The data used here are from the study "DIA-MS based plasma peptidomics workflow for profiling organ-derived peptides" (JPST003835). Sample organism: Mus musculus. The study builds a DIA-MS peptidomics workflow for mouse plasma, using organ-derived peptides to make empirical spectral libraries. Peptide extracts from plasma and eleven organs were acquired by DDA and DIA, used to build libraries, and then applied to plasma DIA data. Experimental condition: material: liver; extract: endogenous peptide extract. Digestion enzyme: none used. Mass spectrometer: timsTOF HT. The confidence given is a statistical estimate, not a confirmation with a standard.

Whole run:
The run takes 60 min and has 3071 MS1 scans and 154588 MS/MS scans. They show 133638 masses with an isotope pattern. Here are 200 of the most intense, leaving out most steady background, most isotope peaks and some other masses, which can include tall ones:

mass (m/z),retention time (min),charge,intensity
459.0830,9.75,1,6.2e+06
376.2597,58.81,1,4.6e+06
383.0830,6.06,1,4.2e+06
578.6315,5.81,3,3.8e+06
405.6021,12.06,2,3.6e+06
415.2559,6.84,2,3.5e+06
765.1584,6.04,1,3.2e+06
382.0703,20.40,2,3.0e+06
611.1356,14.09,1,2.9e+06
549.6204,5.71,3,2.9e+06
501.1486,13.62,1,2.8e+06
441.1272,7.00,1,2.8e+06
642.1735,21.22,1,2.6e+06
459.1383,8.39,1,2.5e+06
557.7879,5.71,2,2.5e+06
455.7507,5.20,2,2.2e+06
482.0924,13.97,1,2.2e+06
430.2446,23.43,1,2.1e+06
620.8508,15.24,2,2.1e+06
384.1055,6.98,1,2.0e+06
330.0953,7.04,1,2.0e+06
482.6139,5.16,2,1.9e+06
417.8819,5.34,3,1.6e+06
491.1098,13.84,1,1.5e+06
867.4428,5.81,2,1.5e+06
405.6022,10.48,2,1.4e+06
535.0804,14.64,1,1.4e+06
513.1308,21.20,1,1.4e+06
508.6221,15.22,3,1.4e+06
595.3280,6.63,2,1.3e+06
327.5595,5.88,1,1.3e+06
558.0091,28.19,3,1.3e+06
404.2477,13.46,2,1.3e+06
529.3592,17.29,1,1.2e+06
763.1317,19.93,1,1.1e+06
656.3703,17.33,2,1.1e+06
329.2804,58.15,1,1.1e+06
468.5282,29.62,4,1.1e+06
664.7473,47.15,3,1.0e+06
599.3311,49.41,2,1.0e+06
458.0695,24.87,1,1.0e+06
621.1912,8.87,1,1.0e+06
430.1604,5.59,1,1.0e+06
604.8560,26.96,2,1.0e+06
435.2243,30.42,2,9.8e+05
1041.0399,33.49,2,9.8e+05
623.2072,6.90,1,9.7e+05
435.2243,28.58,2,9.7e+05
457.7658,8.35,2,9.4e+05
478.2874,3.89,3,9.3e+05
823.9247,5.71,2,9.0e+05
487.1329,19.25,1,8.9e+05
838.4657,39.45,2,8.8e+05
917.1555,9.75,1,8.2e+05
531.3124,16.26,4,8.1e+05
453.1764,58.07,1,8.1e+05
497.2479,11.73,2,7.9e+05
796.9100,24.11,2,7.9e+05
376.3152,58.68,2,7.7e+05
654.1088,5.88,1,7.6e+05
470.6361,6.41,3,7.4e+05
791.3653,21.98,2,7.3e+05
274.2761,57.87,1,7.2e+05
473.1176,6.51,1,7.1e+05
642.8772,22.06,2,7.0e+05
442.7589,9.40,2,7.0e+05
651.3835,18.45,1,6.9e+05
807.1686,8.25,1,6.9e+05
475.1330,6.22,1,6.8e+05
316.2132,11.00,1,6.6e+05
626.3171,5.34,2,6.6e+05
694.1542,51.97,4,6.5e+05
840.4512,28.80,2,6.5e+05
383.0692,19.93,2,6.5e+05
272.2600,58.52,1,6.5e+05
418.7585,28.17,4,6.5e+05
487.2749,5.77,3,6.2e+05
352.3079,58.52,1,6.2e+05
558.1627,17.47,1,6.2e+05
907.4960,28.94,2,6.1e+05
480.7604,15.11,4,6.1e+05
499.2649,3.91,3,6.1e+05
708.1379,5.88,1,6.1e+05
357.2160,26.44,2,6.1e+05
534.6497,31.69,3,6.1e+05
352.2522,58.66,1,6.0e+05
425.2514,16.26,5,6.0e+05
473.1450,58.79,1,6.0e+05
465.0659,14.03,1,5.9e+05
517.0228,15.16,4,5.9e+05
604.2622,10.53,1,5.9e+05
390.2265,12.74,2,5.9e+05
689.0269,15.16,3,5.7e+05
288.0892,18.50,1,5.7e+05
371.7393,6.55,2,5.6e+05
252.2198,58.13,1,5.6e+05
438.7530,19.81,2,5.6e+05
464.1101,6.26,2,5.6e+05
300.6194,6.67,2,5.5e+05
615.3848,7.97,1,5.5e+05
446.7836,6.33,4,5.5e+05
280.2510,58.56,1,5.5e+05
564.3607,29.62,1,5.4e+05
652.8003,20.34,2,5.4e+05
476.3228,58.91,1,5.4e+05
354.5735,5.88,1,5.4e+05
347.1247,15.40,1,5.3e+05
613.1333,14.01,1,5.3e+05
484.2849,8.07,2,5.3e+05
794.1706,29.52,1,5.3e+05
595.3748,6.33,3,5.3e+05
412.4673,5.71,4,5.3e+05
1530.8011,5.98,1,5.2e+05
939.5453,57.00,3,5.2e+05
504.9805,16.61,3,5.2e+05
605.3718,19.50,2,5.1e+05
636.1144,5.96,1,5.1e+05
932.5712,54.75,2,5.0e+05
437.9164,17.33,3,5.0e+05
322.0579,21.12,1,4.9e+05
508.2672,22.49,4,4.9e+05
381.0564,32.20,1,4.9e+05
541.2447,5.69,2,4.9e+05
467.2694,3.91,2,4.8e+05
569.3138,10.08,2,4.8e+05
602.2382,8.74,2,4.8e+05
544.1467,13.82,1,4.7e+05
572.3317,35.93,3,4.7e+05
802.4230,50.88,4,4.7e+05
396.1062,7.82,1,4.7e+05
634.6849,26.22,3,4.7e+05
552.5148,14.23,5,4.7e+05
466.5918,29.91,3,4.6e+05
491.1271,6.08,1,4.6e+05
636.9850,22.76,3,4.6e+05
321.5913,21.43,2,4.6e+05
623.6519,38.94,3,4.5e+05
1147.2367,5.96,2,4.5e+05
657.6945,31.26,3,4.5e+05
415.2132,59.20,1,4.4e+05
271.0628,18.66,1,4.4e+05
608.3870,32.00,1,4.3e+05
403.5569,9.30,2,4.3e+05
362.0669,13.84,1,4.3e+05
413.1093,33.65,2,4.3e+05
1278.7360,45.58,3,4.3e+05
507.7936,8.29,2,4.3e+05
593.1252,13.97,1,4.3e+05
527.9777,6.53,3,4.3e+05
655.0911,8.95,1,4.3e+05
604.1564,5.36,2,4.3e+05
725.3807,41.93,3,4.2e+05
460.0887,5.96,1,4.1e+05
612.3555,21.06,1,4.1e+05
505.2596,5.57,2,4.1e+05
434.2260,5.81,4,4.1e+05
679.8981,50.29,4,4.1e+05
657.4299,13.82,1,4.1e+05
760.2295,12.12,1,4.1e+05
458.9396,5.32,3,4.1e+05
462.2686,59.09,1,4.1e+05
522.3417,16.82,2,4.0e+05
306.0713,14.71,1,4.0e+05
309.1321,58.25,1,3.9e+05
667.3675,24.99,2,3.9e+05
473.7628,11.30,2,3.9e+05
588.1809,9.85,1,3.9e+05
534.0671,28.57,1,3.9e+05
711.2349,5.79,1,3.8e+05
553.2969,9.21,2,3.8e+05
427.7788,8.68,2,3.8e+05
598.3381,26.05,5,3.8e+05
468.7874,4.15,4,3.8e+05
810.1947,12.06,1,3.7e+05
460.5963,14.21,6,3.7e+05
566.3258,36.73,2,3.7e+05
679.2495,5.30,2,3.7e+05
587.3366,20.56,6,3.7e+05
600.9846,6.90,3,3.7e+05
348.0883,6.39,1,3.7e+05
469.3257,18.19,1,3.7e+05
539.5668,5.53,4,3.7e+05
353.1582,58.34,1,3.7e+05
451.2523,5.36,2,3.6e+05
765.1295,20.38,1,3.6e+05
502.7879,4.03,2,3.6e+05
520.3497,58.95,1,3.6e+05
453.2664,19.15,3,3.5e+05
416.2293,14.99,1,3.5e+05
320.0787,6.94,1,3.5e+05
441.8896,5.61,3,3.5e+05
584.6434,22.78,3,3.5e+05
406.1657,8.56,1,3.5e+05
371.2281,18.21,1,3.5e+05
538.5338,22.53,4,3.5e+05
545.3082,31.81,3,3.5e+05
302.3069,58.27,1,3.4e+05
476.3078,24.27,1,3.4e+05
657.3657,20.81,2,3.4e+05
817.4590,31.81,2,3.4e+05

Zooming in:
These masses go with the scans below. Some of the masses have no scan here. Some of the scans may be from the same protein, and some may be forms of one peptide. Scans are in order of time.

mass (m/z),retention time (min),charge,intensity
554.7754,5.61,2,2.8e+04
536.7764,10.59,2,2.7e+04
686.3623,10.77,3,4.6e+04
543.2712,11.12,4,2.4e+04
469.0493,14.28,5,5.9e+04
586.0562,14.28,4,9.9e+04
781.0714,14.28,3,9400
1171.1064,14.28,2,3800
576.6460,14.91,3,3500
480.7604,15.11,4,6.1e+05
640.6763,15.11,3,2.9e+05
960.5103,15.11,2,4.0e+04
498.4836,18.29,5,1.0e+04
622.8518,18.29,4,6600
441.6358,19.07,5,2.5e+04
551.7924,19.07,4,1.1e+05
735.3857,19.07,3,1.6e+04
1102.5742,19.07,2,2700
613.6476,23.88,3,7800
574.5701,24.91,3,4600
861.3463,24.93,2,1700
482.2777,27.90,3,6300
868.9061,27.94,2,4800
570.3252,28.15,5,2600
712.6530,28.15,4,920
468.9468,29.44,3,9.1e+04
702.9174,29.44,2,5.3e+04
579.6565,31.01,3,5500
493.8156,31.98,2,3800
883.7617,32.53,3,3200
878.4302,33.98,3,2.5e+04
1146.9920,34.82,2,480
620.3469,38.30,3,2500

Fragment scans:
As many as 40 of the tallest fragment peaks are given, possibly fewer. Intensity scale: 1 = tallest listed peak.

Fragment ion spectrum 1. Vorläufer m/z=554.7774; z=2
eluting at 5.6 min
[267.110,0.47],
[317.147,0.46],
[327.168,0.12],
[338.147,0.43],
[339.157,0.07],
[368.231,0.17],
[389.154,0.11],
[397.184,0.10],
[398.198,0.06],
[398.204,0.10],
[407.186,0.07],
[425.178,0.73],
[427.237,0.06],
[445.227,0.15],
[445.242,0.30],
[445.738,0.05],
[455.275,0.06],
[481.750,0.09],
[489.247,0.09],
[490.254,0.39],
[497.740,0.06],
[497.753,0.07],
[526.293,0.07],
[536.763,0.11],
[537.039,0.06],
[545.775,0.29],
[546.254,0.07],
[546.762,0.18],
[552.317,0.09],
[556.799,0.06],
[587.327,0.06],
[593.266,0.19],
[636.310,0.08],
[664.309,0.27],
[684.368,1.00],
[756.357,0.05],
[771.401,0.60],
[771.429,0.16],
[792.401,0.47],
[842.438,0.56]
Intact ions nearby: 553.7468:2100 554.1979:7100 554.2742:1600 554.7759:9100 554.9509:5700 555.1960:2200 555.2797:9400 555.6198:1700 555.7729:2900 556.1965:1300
Best candidate: (ac)-SHASPAAKPSN
Confidence: 0.99
Other candidates: none in contention
Source protein: Peptidyl-prolyl cis-trans isomerase D (Ppid, Q9CR16)
Fragment annotation:
m/z 267.110: b2
m/z 317.147: y3
m/z 327.168: int ASPA
m/z 338.147: b3
m/z 368.231: int PAAK
m/z 397.184: a4
m/z 425.178: b4
m/z 445.227: b9 2+
m/z 445.242: y4
m/z 490.254: y10 2+
m/z 545.775: precursor-H2O 2+
m/z 552.317: int PAAKPS
m/z 593.266: b6
m/z 636.310: a7
m/z 664.309: b7
m/z 684.368: y7
m/z 771.401: y8
m/z 792.401: b8
m/z 842.438: y9

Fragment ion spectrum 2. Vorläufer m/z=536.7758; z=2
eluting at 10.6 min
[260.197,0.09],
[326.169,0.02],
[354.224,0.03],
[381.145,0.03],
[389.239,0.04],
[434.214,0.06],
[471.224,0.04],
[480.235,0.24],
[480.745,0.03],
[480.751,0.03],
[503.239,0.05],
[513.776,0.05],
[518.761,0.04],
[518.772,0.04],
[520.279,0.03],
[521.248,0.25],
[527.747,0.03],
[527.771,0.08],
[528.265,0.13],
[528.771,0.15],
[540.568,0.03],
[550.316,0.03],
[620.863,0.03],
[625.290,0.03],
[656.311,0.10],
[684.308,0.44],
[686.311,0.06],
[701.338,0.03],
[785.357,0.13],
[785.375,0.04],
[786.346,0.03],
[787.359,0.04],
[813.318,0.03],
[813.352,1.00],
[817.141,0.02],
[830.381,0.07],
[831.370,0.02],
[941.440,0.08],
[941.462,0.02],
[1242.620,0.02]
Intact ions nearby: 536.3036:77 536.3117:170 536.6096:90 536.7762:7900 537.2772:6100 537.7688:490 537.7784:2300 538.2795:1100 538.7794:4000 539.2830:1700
Best candidate: RNYSYEKL
Confidence: 0.99
Other candidates: none in contention
Source protein: Junction plakoglobin (Jup, Q02257)
Fragment annotation:
m/z 260.197: y2
m/z 389.239: y3
m/z 434.214: b3
m/z 471.224: b7 2+
m/z 503.239: b4-H2O
m/z 521.248: b4
m/z 527.771: precursor-H2O 2+
m/z 528.265: precursor-NH3 2+
m/z 528.771: precursor-NH3 2+ iso1
m/z 656.311: a5
m/z 684.308: b5
m/z 785.357: a6
m/z 785.375: y6-NH3
m/z 813.352: b6
m/z 941.440: b7

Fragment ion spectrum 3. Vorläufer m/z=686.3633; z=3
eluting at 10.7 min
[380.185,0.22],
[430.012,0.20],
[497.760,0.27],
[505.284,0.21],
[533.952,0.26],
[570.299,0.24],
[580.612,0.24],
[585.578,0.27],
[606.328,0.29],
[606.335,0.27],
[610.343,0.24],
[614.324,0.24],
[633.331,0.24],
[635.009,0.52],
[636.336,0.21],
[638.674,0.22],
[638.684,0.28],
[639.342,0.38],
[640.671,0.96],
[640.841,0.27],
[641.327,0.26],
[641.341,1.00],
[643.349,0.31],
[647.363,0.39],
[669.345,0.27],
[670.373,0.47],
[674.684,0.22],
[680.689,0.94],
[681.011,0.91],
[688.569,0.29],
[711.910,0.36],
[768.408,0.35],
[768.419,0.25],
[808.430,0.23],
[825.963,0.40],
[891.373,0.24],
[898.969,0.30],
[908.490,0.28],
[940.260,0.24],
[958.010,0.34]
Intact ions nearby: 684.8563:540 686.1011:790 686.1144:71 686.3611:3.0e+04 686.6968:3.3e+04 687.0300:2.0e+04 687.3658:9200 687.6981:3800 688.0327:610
Best candidate: (ac)-TTYNNKGPKPERGRFLH
Confidence: 0.60
Other candidates: none in contention
Source protein: 4-hydroxyphenylpyruvate dioxygenase (Hpd, P49429), if the peptide is right
Fragment annotation:
m/z 380.185: a3
m/z 497.760: y8-NH3 2+
m/z 610.343: y10-NH3 2+
m/z 638.674: y16 3+
m/z 647.363: y11 2+
m/z 680.689: precursor-NH3 3+
m/z 768.419: y13 2+

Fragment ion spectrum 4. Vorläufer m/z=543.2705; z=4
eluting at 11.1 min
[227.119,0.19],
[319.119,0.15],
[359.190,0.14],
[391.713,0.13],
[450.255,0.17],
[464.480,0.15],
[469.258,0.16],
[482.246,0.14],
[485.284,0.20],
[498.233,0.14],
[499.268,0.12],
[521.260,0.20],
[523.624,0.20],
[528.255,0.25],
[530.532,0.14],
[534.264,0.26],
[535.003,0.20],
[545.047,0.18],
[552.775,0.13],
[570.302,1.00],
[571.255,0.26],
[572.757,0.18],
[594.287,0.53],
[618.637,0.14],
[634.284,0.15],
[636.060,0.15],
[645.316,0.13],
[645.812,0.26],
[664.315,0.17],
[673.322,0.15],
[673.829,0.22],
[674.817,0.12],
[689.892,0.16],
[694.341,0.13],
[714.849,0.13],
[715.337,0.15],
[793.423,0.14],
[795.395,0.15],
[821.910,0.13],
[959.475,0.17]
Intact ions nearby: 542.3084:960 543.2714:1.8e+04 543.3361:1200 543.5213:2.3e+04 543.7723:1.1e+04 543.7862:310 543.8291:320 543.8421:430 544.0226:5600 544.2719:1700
Best candidate: APRSTGPGTGTGTAYDRKDYV
Confidence: 0.60
Other candidates: none in contention
Source protein: Claudin-3 (Cldn3, Q9Z0G9), if the peptide is right
Fragment annotation:
m/z 534.264: y15 3+
m/z 570.302: b6
m/z 594.287: y10 2+
m/z 664.315: y12-H2O 2+
m/z 673.322: y12 2+
m/z 673.829: y12 2+ iso1
m/z 714.849: y13-H2O 2+
m/z 715.337: y13-NH3 2+
m/z 795.395: y6

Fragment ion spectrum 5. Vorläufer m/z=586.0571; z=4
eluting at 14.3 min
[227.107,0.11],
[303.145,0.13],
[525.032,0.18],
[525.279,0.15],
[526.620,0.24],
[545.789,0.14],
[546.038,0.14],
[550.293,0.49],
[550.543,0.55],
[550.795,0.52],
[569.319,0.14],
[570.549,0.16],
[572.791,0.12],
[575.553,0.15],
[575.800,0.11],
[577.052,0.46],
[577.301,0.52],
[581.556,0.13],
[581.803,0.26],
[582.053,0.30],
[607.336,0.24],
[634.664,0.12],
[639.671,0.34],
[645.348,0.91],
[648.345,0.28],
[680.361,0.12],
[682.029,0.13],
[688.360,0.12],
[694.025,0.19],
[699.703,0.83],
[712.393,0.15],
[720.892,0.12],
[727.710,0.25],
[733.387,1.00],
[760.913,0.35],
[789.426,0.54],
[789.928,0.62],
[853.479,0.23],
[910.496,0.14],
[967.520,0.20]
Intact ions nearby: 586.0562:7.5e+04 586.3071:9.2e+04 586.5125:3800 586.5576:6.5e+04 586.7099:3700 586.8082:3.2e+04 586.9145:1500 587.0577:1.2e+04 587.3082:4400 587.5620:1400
Best candidate: (ac)-TTYNNKGPKPERGRFLHFH
Confidence: 0.99
Other candidates: none in contention
Source protein: 4-hydroxyphenylpyruvate dioxygenase (Hpd, P49429)
Fragment annotation:
m/z 227.107: b2-H2O
m/z 303.145: y2
m/z 525.032: y17 4+
m/z 525.279: y17 4+ iso1
m/z 526.620: y13 3+
m/z 550.293: y18 4+
m/z 550.543: y18 4+ iso1
m/z 550.795: y18 4+ iso2
m/z 569.319: y14 3+
m/z 581.556: precursor-H2O 4+
m/z 581.803: precursor-NH3 4+
m/z 582.053: precursor-NH3 4+ iso1
m/z 607.336: y15 3+
m/z 634.664: b16 3+
m/z 645.348: y16 3+
m/z 648.345: y10 2+
m/z 680.361: b17 3+
m/z 699.703: y17 3+
m/z 712.393: y11 2+
m/z 733.387: y18 3+
m/z 760.913: y12 2+
m/z 789.426: y13 2+
m/z 789.928: y13 2+ iso1
m/z 853.479: y14 2+
m/z 910.496: y15 2+
m/z 967.520: y16 2+

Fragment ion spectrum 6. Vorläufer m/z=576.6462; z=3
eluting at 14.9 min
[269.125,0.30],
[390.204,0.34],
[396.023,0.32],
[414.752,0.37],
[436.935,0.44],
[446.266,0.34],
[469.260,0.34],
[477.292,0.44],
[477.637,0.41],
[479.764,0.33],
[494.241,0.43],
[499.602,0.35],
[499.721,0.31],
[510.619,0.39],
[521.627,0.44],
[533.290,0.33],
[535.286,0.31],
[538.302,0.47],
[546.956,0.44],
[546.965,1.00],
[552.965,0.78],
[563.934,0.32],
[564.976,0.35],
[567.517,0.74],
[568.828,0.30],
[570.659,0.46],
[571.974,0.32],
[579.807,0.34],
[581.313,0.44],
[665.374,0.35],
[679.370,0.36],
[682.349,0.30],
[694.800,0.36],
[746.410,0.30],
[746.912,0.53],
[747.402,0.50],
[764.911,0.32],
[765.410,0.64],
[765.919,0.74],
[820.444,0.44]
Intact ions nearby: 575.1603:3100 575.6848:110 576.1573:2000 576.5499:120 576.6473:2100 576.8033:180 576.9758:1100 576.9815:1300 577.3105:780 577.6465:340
Best candidate: AQKDKEKAVYAKMFA
Confidence: 0.60
Other candidates: none in contention
Source protein: Peptidyl-prolyl cis-trans isomerase D (Ppid, Q9CR16), if the peptide is right
Fragment annotation:
m/z 552.965: y14 3+
m/z 581.313: b10 2+
m/z 682.349: b6-H2O
m/z 746.410: b13 2+
m/z 746.912: b13 2+ iso1
m/z 764.911: y13 2+
m/z 820.444: y14-NH3 2+

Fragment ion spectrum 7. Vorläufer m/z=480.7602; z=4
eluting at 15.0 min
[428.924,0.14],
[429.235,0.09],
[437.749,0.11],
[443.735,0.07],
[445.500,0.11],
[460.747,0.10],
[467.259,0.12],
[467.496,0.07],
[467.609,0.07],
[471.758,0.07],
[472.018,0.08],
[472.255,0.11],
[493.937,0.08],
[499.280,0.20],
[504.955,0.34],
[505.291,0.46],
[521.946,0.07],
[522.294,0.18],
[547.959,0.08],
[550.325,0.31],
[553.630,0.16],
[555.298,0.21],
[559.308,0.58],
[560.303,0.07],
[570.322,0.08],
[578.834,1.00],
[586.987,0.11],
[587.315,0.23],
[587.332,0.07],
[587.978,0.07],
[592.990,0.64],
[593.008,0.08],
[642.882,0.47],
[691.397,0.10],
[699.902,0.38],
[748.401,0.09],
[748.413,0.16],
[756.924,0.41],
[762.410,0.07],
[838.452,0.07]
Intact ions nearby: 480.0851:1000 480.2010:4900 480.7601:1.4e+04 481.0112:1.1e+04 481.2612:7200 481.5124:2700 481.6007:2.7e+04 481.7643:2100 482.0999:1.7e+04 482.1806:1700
Relative to scan 5, this peptide measures about 421.19 Da lighter. Shifted by that mass, divided by the ion's charge: scan 5's y10 2+ to 437.749 (y7 2+ here), y12 2+ to 550.325 (y9 2+ here), y13 2+ to 578.834 (y10 2+ here), y14 2+ to 642.882 (y11 2+ here), y14 3+ to 428.924 (y11 3+ here).
Best candidate: (ac)-TTYNNKGPKPERGRFL
Confidence: 0.99
Other candidates: none in contention
Source protein: 4-hydroxyphenylpyruvate dioxygenase (Hpd, P49429)
Fragment annotation:
m/z 428.924: y11 3+
m/z 429.235: y7-NH3 2+
m/z 437.749: y7 2+
m/z 504.955: y13 3+
m/z 505.291: y13 3+ iso1
m/z 547.959: b14 3+
m/z 550.325: y9 2+
m/z 559.308: y14 3+
m/z 570.322: y10-NH3 2+
m/z 578.834: y10 2+
m/z 592.990: y15 3+
m/z 642.882: y11 2+
m/z 691.397: y12-NH3 2+
m/z 699.902: y12 2+
m/z 748.413: y13-NH3 2+
m/z 756.924: y13 2+
m/z 838.452: y14 2+

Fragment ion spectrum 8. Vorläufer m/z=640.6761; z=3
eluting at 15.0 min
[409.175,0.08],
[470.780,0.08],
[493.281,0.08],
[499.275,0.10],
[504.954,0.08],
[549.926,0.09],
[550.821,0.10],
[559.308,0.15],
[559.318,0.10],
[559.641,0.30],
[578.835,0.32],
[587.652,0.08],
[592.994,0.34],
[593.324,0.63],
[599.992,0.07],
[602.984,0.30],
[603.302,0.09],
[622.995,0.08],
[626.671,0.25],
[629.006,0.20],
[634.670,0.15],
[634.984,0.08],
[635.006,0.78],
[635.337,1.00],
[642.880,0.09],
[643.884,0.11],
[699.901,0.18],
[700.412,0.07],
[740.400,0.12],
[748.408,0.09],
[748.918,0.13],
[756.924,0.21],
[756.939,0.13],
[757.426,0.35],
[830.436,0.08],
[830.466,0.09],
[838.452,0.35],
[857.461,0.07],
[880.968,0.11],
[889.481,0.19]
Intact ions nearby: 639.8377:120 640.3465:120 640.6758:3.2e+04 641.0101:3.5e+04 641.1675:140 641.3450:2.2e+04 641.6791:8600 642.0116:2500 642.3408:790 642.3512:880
Same neutral mass as scan 7, in a different charge state and at about the same time. The peaks in common include scan 7's y10 2+, y11 2+, y12 2+, y13 2+, y13 3+, y14 2+ and y14 3+.
Best candidate: (ac)-TTYNNKGPKPERGRFL
Confidence: 0.90
Other candidates: none in contention
Source protein: 4-hydroxyphenylpyruvate dioxygenase (Hpd, P49429)
Fragment annotation:
m/z 493.281: y8-NH3 2+
m/z 499.275: int ERGR
m/z 504.954: y13 3+
m/z 559.308: y14 3+
m/z 578.835: y10 2+
m/z 634.670: precursor-H2O 3+
m/z 635.006: precursor-NH3 3+
m/z 635.337: precursor-NH3 3+ iso1
m/z 642.880: y11 2+
m/z 699.901: y12 2+
m/z 748.408: y13-NH3 2+
m/z 756.924: y13 2+
m/z 757.426: y13 2+ iso1
m/z 838.452: y14 2+
m/z 857.461: y7-NH3

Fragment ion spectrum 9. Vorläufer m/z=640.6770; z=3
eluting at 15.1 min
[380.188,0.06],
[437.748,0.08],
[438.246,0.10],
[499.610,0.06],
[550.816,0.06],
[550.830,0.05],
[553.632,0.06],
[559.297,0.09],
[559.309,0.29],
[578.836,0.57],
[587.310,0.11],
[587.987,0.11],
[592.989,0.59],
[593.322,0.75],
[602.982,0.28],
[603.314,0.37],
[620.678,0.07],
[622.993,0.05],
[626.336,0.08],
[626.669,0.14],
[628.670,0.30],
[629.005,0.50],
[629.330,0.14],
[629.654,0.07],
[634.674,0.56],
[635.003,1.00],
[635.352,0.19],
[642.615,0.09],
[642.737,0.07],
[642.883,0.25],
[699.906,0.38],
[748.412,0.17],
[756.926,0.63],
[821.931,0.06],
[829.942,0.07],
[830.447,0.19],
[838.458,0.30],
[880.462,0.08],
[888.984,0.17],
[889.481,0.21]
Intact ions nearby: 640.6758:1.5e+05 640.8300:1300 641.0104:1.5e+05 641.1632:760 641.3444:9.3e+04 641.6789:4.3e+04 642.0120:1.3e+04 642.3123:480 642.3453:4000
The same neutral mass as scan 7, at another charge and at about the same time. Recurring here: that scan's y7 2+, y10 2+, y11 2+, y12 2+, y13 2+, y14 2+, y14 3+ and y15 3+.
Best candidate: (ac)-TTYNNKGPKPERGRFL
Confidence: 0.90
Other candidates: none in contention
Source protein: 4-hydroxyphenylpyruvate dioxygenase (Hpd, P49429)
Fragment annotation:
m/z 380.188: a3
m/z 437.748: y7 2+
m/z 559.309: y14 3+
m/z 578.836: y10 2+
m/z 592.989: y15 3+
m/z 593.322: y15 3+ iso1
m/z 634.674: precursor-H2O 3+
m/z 635.003: precursor-NH3 3+
m/z 642.883: y11 2+
m/z 699.906: y12 2+
m/z 748.412: y13-NH3 2+
m/z 756.926: y13 2+
m/z 829.942: y14-NH3 2+
m/z 838.458: y14 2+
m/z 880.462: y15-NH3 2+
m/z 888.984: y15 2+
m/z 889.481: y15 2+ iso1

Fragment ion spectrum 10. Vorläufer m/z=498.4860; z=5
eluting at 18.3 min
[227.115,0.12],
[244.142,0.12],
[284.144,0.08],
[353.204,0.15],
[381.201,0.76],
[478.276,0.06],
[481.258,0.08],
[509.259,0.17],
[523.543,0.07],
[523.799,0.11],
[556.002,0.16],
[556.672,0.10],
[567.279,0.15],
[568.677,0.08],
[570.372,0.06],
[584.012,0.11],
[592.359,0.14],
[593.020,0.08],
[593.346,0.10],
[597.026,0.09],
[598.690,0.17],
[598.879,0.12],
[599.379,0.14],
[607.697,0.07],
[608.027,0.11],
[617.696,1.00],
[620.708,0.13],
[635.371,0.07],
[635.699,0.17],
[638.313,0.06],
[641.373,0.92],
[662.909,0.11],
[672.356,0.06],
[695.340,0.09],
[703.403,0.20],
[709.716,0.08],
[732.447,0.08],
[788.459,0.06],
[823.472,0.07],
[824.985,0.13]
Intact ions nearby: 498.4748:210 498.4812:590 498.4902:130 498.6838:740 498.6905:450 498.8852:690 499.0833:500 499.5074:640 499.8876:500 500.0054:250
Best candidate: SRHWAGQGQRQGPGLRTRLLIT
Confidence: 0.90
Other candidates: none in contention
Source protein: Protein SCO2 homolog, mitochondrial (Sco2, Q8VCL2)
Fragment annotation:
m/z 227.115: b2-NH3
m/z 244.142: b2
m/z 284.144: b4 2+
m/z 353.204: a3
m/z 381.201: b3
m/z 556.002: y15 3+
m/z 567.279: b4
m/z 570.372: y10 2+
m/z 598.690: y16 3+
m/z 598.879: y11 2+
m/z 599.379: y11 2+ iso1
m/z 617.696: y17 3+
m/z 638.313: b5
m/z 641.373: y18 3+
m/z 662.909: y12 2+
m/z 695.340: b6
m/z 703.403: y19 3+
m/z 732.447: y13-NH3 2+
m/z 824.985: y15-NH3 2+

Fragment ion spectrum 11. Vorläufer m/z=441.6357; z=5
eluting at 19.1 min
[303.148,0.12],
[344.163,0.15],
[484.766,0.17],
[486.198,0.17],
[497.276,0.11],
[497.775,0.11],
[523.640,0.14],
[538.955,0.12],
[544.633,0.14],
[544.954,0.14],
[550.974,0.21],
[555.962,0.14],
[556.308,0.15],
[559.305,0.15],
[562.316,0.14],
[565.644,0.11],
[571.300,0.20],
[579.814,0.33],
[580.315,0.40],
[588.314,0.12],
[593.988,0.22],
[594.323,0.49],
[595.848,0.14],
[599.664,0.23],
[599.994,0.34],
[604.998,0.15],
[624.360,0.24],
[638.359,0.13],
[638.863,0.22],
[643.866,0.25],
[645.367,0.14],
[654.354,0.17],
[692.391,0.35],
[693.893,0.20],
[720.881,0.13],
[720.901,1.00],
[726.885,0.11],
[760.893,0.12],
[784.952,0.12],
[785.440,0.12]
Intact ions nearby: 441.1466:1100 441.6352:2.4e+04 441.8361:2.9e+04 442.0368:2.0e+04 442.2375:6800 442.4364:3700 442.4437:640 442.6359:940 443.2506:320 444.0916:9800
Compared with scan 5, this peptide measures about 137.06 Da lighter. Shifted by that mass, divided by the ion's charge: that scan's y10 2+ to 579.814 (y9 2+ here), y11 2+ to 643.866 (y10 2+ here), y12 2+ to 692.391 (y11 2+ here), y13 2+ to 720.901 (y12 2+ here), y14 2+ to 784.952 (y13 2+ here).
Best candidate: (ac)-TTYNNKGPKPERGRFLHF
Confidence: 0.90
Other candidates: none in contention
Source protein: 4-hydroxyphenylpyruvate dioxygenase (Hpd, P49429)
Fragment annotation:
m/z 303.148: y2
m/z 523.640: y13 3+
m/z 571.300: y9-NH3 2+
m/z 579.814: y9 2+
m/z 580.315: y9 2+ iso1
m/z 599.664: y15 3+
m/z 599.994: y15 3+ iso1
m/z 643.866: y10 2+
m/z 692.391: y11 2+
m/z 720.901: y12 2+
m/z 784.952: y13 2+

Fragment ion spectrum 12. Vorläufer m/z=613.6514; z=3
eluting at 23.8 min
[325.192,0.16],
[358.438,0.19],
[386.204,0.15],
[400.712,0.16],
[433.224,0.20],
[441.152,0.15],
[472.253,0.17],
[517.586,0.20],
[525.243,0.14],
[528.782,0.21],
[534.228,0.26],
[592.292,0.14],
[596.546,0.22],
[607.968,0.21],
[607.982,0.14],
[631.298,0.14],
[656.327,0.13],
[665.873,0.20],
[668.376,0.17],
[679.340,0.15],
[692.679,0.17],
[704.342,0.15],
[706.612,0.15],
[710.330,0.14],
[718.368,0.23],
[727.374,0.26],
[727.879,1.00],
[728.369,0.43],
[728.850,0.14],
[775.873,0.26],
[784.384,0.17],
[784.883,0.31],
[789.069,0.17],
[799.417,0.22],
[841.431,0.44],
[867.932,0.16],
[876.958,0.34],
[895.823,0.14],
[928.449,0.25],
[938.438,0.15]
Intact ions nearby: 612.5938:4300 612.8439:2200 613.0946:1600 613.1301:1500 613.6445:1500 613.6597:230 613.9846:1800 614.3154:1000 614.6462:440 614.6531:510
Best candidate: SALNPWNKEMGDHLVK
Confidence: 0.90
Other candidates: none in contention
Source protein: 4-hydroxyphenylpyruvate dioxygenase (Hpd, P49429)
Fragment annotation:
m/z 386.204: b4
m/z 528.782: y9 2+
m/z 607.968: precursor-NH3 3+
m/z 668.376: y6
m/z 718.368: y12-H2O 2+
m/z 727.374: y12 2+
m/z 775.873: y13-NH3 2+
m/z 784.384: y13 2+
m/z 784.883: y13 2+ iso1
m/z 799.417: y7
m/z 867.932: y15-NH3 2+
m/z 928.449: y8

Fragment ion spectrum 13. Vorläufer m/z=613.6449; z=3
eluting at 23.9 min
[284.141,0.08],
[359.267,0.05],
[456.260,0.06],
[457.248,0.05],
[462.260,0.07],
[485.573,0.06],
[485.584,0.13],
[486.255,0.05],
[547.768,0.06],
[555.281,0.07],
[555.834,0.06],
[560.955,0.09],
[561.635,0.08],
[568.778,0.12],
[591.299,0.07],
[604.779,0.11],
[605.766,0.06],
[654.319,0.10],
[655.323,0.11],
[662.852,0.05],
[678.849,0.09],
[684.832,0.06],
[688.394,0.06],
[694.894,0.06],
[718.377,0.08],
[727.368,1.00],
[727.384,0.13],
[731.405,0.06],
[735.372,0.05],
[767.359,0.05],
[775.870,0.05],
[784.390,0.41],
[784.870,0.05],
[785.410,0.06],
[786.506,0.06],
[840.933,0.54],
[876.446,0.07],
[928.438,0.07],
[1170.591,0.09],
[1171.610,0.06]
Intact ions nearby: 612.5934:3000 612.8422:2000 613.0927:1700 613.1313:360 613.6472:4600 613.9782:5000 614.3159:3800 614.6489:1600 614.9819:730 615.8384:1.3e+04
Same precursor as scan 12 and at about the same time. Recurring here: scan 12's y8, y12 2+ and y13 2+.
Best candidate: SALNPWNKEMGDHLVK
Confidence: 0.99
Other candidates: none in contention
Source protein: 4-hydroxyphenylpyruvate dioxygenase (Hpd, P49429)
Fragment annotation:
m/z 284.141: int PW
m/z 359.267: y3
m/z 560.955: y14 3+
m/z 655.323: int PWNKE
m/z 678.849: y11 2+
m/z 727.368: y12 2+
m/z 775.870: y13-NH3 2+
m/z 784.390: y13 2+
m/z 840.933: y14 2+
m/z 876.446: y15 2+
m/z 928.438: y8
m/z 1170.591: y10

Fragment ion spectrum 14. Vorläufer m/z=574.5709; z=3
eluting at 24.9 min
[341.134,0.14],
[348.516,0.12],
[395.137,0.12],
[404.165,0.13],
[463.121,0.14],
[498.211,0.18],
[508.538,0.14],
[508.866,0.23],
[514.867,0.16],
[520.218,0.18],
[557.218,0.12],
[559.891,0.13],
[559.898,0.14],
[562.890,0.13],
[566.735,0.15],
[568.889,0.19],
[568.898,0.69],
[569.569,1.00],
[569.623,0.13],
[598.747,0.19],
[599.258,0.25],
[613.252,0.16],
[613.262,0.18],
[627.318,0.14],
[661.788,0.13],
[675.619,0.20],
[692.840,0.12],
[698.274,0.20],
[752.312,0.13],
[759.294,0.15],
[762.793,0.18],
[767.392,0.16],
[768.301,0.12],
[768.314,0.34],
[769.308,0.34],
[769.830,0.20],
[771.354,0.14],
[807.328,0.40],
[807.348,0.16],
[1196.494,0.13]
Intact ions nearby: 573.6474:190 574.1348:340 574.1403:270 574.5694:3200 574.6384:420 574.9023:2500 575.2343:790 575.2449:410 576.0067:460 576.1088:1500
Best candidate: WSDHPEYPFHDEY
Confidence: 0.90
Other candidates: none in contention
Source protein: Aldo-keto reductase family 1 member D1 (Akr1d1, Q8VCX1)
Fragment annotation:
m/z 404.165: y6 2+
m/z 568.889: precursor-NH3 3+
m/z 598.747: y9 2+
m/z 752.312: b6
m/z 759.294: y12-H2O 2+
m/z 768.301: y12 2+
m/z 807.328: y6
m/z 1196.494: y9

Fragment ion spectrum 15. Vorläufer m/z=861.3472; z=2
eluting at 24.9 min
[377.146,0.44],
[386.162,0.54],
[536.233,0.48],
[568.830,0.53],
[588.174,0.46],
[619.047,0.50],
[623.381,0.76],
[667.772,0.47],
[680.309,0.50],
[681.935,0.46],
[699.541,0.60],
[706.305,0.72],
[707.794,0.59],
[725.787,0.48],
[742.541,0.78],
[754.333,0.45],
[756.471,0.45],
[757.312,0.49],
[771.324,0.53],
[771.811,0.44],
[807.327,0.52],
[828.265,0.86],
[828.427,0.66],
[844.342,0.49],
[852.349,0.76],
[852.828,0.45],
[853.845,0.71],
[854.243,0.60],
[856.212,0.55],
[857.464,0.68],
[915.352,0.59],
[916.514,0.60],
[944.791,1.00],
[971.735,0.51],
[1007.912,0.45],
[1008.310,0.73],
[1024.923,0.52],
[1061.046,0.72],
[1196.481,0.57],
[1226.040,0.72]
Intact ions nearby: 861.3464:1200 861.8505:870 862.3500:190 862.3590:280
Best candidate: WSDHPEYPFHDEY
Confidence: 0.60
Other candidates: none in contention
Source protein: Aldo-keto reductase family 1 member D1 (Akr1d1, Q8VCX1), if the peptide is right
Fragment annotation:
m/z 807.327: y6
m/z 852.349: precursor-H2O 2+
m/z 852.828: precursor-NH3 2+
m/z 915.352: b7
m/z 1196.481: y9

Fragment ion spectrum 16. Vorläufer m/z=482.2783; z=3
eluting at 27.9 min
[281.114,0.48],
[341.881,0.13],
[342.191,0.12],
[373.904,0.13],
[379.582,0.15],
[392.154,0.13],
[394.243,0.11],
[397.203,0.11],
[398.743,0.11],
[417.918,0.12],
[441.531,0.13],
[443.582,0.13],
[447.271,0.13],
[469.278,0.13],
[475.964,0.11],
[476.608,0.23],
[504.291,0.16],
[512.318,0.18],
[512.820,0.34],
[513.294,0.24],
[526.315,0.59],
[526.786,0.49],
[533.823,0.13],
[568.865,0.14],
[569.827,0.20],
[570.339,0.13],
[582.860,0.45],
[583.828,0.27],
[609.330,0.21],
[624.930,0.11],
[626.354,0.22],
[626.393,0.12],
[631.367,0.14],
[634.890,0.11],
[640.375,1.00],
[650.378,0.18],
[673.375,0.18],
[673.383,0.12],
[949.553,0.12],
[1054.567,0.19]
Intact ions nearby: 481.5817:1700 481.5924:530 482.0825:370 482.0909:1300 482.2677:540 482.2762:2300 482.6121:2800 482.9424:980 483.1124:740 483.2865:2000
Best candidate: VKHMKKWILDF
Confidence: 0.99
Other candidates: none in contention
Source protein: Lysosomal Pro-X carboxypeptidase (Prcp, Q7TMR0)
Fragment annotation:
m/z 281.114: y2
m/z 397.203: int KHM
m/z 476.608: precursor-NH3 3+
m/z 526.315: b8 2+
m/z 582.860: b9 2+
m/z 609.330: y9 2+
m/z 631.367: b10-H2O 2+
m/z 640.375: b10 2+
m/z 673.375: y10 2+
m/z 949.553: y7

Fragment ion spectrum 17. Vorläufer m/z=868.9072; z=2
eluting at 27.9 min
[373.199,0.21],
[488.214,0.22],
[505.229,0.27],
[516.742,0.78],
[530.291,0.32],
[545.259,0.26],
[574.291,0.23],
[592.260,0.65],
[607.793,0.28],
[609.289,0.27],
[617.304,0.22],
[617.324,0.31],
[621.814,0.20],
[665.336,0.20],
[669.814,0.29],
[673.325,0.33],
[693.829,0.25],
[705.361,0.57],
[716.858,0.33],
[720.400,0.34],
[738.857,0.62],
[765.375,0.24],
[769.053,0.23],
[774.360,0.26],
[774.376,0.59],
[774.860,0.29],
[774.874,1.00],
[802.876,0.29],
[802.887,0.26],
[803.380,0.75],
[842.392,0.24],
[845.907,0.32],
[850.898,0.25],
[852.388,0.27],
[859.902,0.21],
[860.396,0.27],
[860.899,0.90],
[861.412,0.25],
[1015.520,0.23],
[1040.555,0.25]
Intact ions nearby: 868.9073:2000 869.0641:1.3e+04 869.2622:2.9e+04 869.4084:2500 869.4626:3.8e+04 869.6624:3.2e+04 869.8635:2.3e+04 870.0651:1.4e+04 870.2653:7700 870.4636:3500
Best candidate: (ac)-MNLSAAHHQISLSDGN
Confidence: 0.99
Other candidates: none in contention
Source protein: Aldo-keto reductase family 1 member D1 (Akr1d1, Q8VCX1)
Fragment annotation:
m/z 488.214: b4
m/z 505.229: y5
m/z 516.742: b9 2+
m/z 545.259: y10-H2O 2+
m/z 592.260: y6
m/z 607.793: b11-H2O 2+
m/z 673.325: b12 2+
m/z 716.858: b13 2+
m/z 765.375: b14-H2O 2+
m/z 774.360: b14 2+
m/z 774.860: b14 2+ iso1
m/z 802.876: b15 2+
m/z 859.902: precursor-H2O 2+
m/z 860.396: precursor-NH3 2+

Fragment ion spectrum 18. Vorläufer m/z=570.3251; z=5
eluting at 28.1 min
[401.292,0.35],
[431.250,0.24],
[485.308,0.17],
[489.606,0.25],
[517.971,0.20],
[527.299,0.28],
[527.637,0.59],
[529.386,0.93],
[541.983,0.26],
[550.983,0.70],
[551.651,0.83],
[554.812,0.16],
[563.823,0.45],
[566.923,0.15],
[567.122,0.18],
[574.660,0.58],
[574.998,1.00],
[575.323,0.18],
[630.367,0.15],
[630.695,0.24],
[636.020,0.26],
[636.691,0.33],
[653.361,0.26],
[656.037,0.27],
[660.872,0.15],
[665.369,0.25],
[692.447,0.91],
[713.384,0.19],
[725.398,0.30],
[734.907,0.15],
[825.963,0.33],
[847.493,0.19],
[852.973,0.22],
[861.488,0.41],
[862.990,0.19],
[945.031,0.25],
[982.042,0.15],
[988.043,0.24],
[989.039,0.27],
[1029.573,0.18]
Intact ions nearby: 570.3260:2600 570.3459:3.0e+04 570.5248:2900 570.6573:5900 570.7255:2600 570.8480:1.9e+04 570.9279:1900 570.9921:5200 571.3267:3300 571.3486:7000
Best candidate: AIRHLRERGTEFLAAPSSYYKLLR
Confidence: 0.90
Other candidates: none in contention
Source protein: 4-hydroxyphenylpyruvate dioxygenase (Hpd, P49429)
Fragment annotation:
m/z 401.292: y3
m/z 489.606: b12 3+
m/z 527.299: b13 3+
m/z 529.386: y4
m/z 550.983: b14 3+
m/z 554.812: y9-H2O 2+
m/z 563.823: y9 2+
m/z 566.923: precursor-NH3 5+
m/z 567.122: precursor-NH3 5+ iso1
m/z 574.660: b15 3+
m/z 574.998: b15 3+ iso1
m/z 636.020: b17 3+
m/z 692.447: y5
m/z 725.398: b12-NH3 2+
m/z 825.963: b14 2+
m/z 852.973: b15-NH3 2+
m/z 861.488: b15 2+
m/z 988.043: b18-H2O 2+
m/z 1029.573: y8

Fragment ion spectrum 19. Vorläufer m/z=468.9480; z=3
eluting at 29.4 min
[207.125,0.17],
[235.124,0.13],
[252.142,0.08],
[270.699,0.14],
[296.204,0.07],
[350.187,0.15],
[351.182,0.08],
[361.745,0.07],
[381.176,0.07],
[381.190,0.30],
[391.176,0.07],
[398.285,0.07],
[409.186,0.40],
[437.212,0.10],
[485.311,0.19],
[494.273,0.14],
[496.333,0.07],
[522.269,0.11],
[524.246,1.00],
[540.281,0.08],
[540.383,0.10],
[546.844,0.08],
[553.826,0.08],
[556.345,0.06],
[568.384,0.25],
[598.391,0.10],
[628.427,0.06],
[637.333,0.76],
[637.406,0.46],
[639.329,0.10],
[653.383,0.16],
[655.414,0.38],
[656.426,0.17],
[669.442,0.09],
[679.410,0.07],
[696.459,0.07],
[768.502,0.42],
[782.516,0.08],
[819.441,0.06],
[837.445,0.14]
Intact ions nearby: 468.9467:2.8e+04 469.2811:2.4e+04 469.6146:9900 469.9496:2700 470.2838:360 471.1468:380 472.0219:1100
Best candidate: VAKVGISLLSSPHP
Confidence: 0.99
Other candidates: none in contention
Source protein: Transmembrane protein 14C (Tmem14c, Q9CQN6)
Fragment annotation:
m/z 350.187: y3
m/z 409.186: int SSPH
m/z 437.212: y4
m/z 524.246: y5
m/z 568.384: b6
m/z 637.333: y6
m/z 637.406: b7-H2O
m/z 653.383: y13 2+
m/z 655.414: b7
m/z 768.502: b8
m/z 819.441: y8-H2O
m/z 837.445: y8

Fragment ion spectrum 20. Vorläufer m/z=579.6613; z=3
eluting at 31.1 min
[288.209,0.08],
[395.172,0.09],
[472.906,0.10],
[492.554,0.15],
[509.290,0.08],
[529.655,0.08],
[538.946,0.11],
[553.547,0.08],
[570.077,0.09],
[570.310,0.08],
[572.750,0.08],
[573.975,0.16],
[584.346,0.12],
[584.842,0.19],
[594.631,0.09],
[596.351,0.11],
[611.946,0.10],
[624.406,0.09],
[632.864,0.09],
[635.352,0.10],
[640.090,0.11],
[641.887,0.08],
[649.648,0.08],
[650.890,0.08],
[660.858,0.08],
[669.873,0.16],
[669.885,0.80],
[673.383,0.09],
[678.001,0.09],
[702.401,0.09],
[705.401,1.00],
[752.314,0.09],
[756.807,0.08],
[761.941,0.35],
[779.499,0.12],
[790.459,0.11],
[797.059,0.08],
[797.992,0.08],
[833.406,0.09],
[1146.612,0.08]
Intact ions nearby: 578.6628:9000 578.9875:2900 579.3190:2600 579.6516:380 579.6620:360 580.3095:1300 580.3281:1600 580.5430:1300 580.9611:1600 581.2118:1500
Best candidate: unidentified

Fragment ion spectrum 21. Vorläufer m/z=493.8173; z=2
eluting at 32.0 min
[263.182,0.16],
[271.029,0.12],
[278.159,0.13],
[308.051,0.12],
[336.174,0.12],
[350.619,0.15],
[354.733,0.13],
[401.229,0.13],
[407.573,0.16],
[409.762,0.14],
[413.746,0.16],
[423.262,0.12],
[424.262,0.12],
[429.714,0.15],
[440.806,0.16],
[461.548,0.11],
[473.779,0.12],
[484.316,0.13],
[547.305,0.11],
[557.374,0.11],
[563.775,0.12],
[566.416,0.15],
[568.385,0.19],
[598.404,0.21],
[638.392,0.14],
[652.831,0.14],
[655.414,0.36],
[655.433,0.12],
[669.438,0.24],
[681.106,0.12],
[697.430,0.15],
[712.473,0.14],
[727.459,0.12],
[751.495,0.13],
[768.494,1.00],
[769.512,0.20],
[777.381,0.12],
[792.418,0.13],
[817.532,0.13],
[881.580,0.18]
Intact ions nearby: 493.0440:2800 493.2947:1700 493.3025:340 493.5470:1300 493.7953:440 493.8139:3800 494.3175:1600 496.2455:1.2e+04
Against scan 19, this peptide measures about 418.20 Da lighter. Recurring here: that scan's b6, b7 and b8.
Best candidate: VAKVGISLLS
Confidence: 0.90
Other candidates: none in contention
Source protein: Transmembrane protein 14C (Tmem14c, Q9CQN6)
Fragment annotation:
m/z 568.385: b6
m/z 638.392: b7-NH3
m/z 655.414: b7
m/z 768.494: b8
m/z 881.580: b9

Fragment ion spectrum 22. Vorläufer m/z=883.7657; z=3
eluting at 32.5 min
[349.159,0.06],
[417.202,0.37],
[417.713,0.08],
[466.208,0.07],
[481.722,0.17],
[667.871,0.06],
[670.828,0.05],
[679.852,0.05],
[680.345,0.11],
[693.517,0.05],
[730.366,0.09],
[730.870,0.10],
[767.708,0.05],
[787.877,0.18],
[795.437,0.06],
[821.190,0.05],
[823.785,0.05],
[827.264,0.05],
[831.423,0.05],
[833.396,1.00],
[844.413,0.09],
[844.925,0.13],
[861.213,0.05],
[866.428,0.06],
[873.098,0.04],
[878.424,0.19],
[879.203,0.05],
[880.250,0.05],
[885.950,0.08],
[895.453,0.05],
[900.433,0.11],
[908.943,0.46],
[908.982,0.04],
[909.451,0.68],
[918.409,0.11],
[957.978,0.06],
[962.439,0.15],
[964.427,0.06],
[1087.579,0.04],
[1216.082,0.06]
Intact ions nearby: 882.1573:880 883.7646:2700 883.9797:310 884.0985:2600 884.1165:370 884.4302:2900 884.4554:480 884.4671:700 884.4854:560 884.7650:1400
Best candidate: AFEEEQALRGNLTDLEPNGVRSGM(ox)
Confidence: 0.90
Other candidates: none in contention
Source protein: 4-hydroxyphenylpyruvate dioxygenase (Hpd, P49429)
Fragment annotation:
m/z 417.202: y8 2+
m/z 466.208: y4
m/z 481.722: y9 2+
m/z 670.828: b12-H2O 2+
m/z 730.366: b13 2+
m/z 730.870: b13 2+ iso1
m/z 787.877: b14 2+
m/z 833.396: y8
m/z 844.413: b15 2+
m/z 866.428: y16 2+
m/z 900.433: b16-NH3 2+
m/z 908.943: b16 2+
m/z 909.451: b16 2+ iso1
m/z 962.439: y9
m/z 1216.082: y22 2+

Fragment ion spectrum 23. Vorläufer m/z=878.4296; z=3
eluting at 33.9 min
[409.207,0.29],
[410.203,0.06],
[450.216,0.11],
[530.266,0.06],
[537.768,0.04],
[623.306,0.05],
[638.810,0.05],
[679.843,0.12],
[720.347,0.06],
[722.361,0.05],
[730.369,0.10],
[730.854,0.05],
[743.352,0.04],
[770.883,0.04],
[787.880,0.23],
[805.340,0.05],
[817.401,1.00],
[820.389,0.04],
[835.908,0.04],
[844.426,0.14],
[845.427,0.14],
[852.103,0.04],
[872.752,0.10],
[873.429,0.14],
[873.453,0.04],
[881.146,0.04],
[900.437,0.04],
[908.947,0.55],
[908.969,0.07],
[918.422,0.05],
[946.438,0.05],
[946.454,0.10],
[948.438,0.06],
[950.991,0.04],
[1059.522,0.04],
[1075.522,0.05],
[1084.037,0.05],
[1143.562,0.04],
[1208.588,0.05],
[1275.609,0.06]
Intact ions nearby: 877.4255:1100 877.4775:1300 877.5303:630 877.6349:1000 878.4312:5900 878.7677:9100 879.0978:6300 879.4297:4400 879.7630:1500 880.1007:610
Against scan 22, this peptide measures about 16.01 Da lighter. Recurring here: that scan's b13 2+, b14 2+, b15 2+ and b16 2+. Shifted by that mass, divided by the ion's charge: scan 22's y8 to 817.401, y8 2+ to 409.207, y9 to 946.438.
Best candidate: AFEEEQALRGNLTDLEPNGVRSGM
Confidence: 0.99
Other candidates: none in contention
Source protein: 4-hydroxyphenylpyruvate dioxygenase (Hpd, P49429)
Fragment annotation:
m/z 409.207: y8 2+
m/z 450.216: y4
m/z 530.266: y10 2+
m/z 537.768: b9 2+
m/z 623.306: b11 2+
m/z 679.843: b12 2+
m/z 720.347: y7
m/z 730.369: b13 2+
m/z 743.352: y14-NH3 2+
m/z 787.880: b14 2+
m/z 805.340: b7
m/z 817.401: y8
m/z 835.908: b15-NH3 2+
m/z 844.426: b15 2+
m/z 872.752: precursor-NH3 3+
m/z 900.437: b16-NH3 2+
m/z 908.947: b16 2+
m/z 918.422: b8
m/z 946.438: y9
m/z 1059.522: y10
m/z 1084.037: b20-NH3 2+
m/z 1143.562: y21 2+
m/z 1275.609: y12

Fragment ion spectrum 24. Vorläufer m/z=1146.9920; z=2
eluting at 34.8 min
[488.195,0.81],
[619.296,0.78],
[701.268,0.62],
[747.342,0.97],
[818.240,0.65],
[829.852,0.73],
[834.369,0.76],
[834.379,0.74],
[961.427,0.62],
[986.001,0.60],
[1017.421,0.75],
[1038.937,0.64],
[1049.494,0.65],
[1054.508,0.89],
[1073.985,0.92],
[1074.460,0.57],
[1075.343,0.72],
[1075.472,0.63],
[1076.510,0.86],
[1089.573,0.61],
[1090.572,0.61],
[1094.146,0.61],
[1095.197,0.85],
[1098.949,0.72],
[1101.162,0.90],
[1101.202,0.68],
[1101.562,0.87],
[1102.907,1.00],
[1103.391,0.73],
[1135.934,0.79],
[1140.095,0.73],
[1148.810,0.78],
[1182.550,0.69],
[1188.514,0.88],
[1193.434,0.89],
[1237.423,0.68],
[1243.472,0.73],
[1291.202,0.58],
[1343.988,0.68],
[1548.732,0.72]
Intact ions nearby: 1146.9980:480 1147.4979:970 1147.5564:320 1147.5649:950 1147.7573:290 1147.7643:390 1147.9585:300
Best candidate: DAAETEEAEEDRISEELDLE
Confidence: 0.60
Other candidates: none in contention
Source protein: Thyroid hormone-inducible hepatic protein (Thrsp, Q62264), if the peptide is right
Fragment annotation:
m/z 488.195: b5
m/z 747.342: y6
m/z 829.852: b15-NH3 2+
m/z 834.369: y7

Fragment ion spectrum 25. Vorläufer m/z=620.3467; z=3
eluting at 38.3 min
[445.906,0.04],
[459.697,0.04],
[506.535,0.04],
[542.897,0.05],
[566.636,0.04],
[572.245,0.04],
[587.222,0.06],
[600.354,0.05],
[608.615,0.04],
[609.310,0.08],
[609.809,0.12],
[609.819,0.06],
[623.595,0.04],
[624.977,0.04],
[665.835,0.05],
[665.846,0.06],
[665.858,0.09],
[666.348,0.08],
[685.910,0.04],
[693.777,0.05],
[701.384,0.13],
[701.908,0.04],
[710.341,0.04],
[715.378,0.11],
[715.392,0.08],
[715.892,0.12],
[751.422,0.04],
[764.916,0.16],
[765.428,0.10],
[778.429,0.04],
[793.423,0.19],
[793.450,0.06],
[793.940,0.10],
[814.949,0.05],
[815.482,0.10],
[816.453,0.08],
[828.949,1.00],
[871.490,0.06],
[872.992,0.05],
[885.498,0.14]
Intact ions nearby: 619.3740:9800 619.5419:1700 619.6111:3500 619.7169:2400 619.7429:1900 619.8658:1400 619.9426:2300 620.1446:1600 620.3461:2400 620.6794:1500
Best candidate: AWFRMKYPHIVVGALA
Confidence: 0.90
Other candidates: none in contention
Source protein: Lysosomal Pro-X carboxypeptidase (Prcp, Q7TMR0)
Fragment annotation:
m/z 609.310: b9 2+
m/z 665.846: b10 2+
m/z 666.348: b10 2+ iso1
m/z 715.378: b11 2+
m/z 764.916: b12 2+
m/z 793.423: b13 2+
m/z 828.949: b14 2+
m/z 885.498: b15 2+

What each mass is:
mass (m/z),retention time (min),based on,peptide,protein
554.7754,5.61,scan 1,(ac)-SHASPAAKPSN,Ppid
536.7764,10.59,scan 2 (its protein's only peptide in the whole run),RNYSYEKL,Jup (rests on one peptide)
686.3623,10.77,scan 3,(ac)-TTYNNKGPKPERGRFLH (uncertain),"Hpd, if the peptide is right"
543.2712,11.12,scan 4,APRSTGPGTGTGTAYDRKDYV (uncertain),"Cldn3, if the peptide is right"
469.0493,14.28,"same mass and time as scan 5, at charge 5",(ac)-TTYNNKGPKPERGRFLHFH,Hpd
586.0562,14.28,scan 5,(ac)-TTYNNKGPKPERGRFLHFH,Hpd
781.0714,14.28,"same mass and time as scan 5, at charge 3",(ac)-TTYNNKGPKPERGRFLHFH,Hpd
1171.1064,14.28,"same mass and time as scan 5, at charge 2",(ac)-TTYNNKGPKPERGRFLHFH,Hpd
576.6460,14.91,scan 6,AQKDKEKAVYAKMFA (uncertain),"Ppid, if the peptide is right"
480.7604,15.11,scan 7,(ac)-TTYNNKGPKPERGRFL,Hpd
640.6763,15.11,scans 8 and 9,(ac)-TTYNNKGPKPERGRFL,Hpd
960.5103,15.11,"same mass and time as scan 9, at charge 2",(ac)-TTYNNKGPKPERGRFL,Hpd
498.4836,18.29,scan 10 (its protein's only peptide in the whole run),SRHWAGQGQRQGPGLRTRLLIT,Sco2 (rests on one peptide)
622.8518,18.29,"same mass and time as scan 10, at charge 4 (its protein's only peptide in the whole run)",SRHWAGQGQRQGPGLRTRLLIT,Sco2 (rests on one peptide)
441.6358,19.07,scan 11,(ac)-TTYNNKGPKPERGRFLHF,Hpd
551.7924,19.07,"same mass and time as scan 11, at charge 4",(ac)-TTYNNKGPKPERGRFLHF,Hpd
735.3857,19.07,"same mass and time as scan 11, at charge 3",(ac)-TTYNNKGPKPERGRFLHF,Hpd
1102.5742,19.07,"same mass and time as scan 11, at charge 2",(ac)-TTYNNKGPKPERGRFLHF,Hpd
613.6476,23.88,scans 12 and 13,SALNPWNKEMGDHLVK,Hpd
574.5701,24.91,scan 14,WSDHPEYPFHDEY,Akr1d1
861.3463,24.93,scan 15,WSDHPEYPFHDEY (uncertain),"Akr1d1, if the peptide is right"
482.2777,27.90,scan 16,VKHMKKWILDF,Prcp
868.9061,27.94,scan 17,(ac)-MNLSAAHHQISLSDGN,Akr1d1
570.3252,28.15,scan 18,AIRHLRERGTEFLAAPSSYYKLLR,Hpd
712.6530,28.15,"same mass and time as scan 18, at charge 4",AIRHLRERGTEFLAAPSSYYKLLR,Hpd
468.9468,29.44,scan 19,VAKVGISLLSSPHP,Tmem14c
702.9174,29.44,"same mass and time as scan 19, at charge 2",VAKVGISLLSSPHP,Tmem14c
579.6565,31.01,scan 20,unlabelled,-
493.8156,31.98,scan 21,VAKVGISLLS,Tmem14c
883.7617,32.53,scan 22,AFEEEQALRGNLTDLEPNGVRSGM(ox),Hpd
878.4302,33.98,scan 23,AFEEEQALRGNLTDLEPNGVRSGM,Hpd
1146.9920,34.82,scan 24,DAAETEEAEEDRISEELDLE (uncertain),"Thrsp, if the peptide is right"
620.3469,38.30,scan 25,AWFRMKYPHIVVGALA,Prcp

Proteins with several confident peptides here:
- Scans 5, 7, 8, 9, 11, 12, 13, 18, 22 and 23: 6 peptides of 4-hydroxyphenylpyruvate dioxygenase (Hpd, P49429). These scans cover residues 2-20, 73-88, 277-300 and 370-393 of its 393 residues. Scan 3 may belong here too.
- Scans 14 and 17: 2 peptides of Aldo-keto reductase family 1 member D1 (Akr1d1, Q8VCX1). These scans cover residues 1-16 and 313-325 of its 325 residues. Scan 15 may belong here too.
- Scans 16 and 25: 2 peptides of Lysosomal Pro-X carboxypeptidase (Prcp, Q7TMR0). These scans cover residues 184-199 and 476-486 of its 491 residues.
- Scans 19 and 21: 2 peptides of Transmembrane protein 14C (Tmem14c, Q9CQN6). These scans cover residues 101-114 of its 114 residues.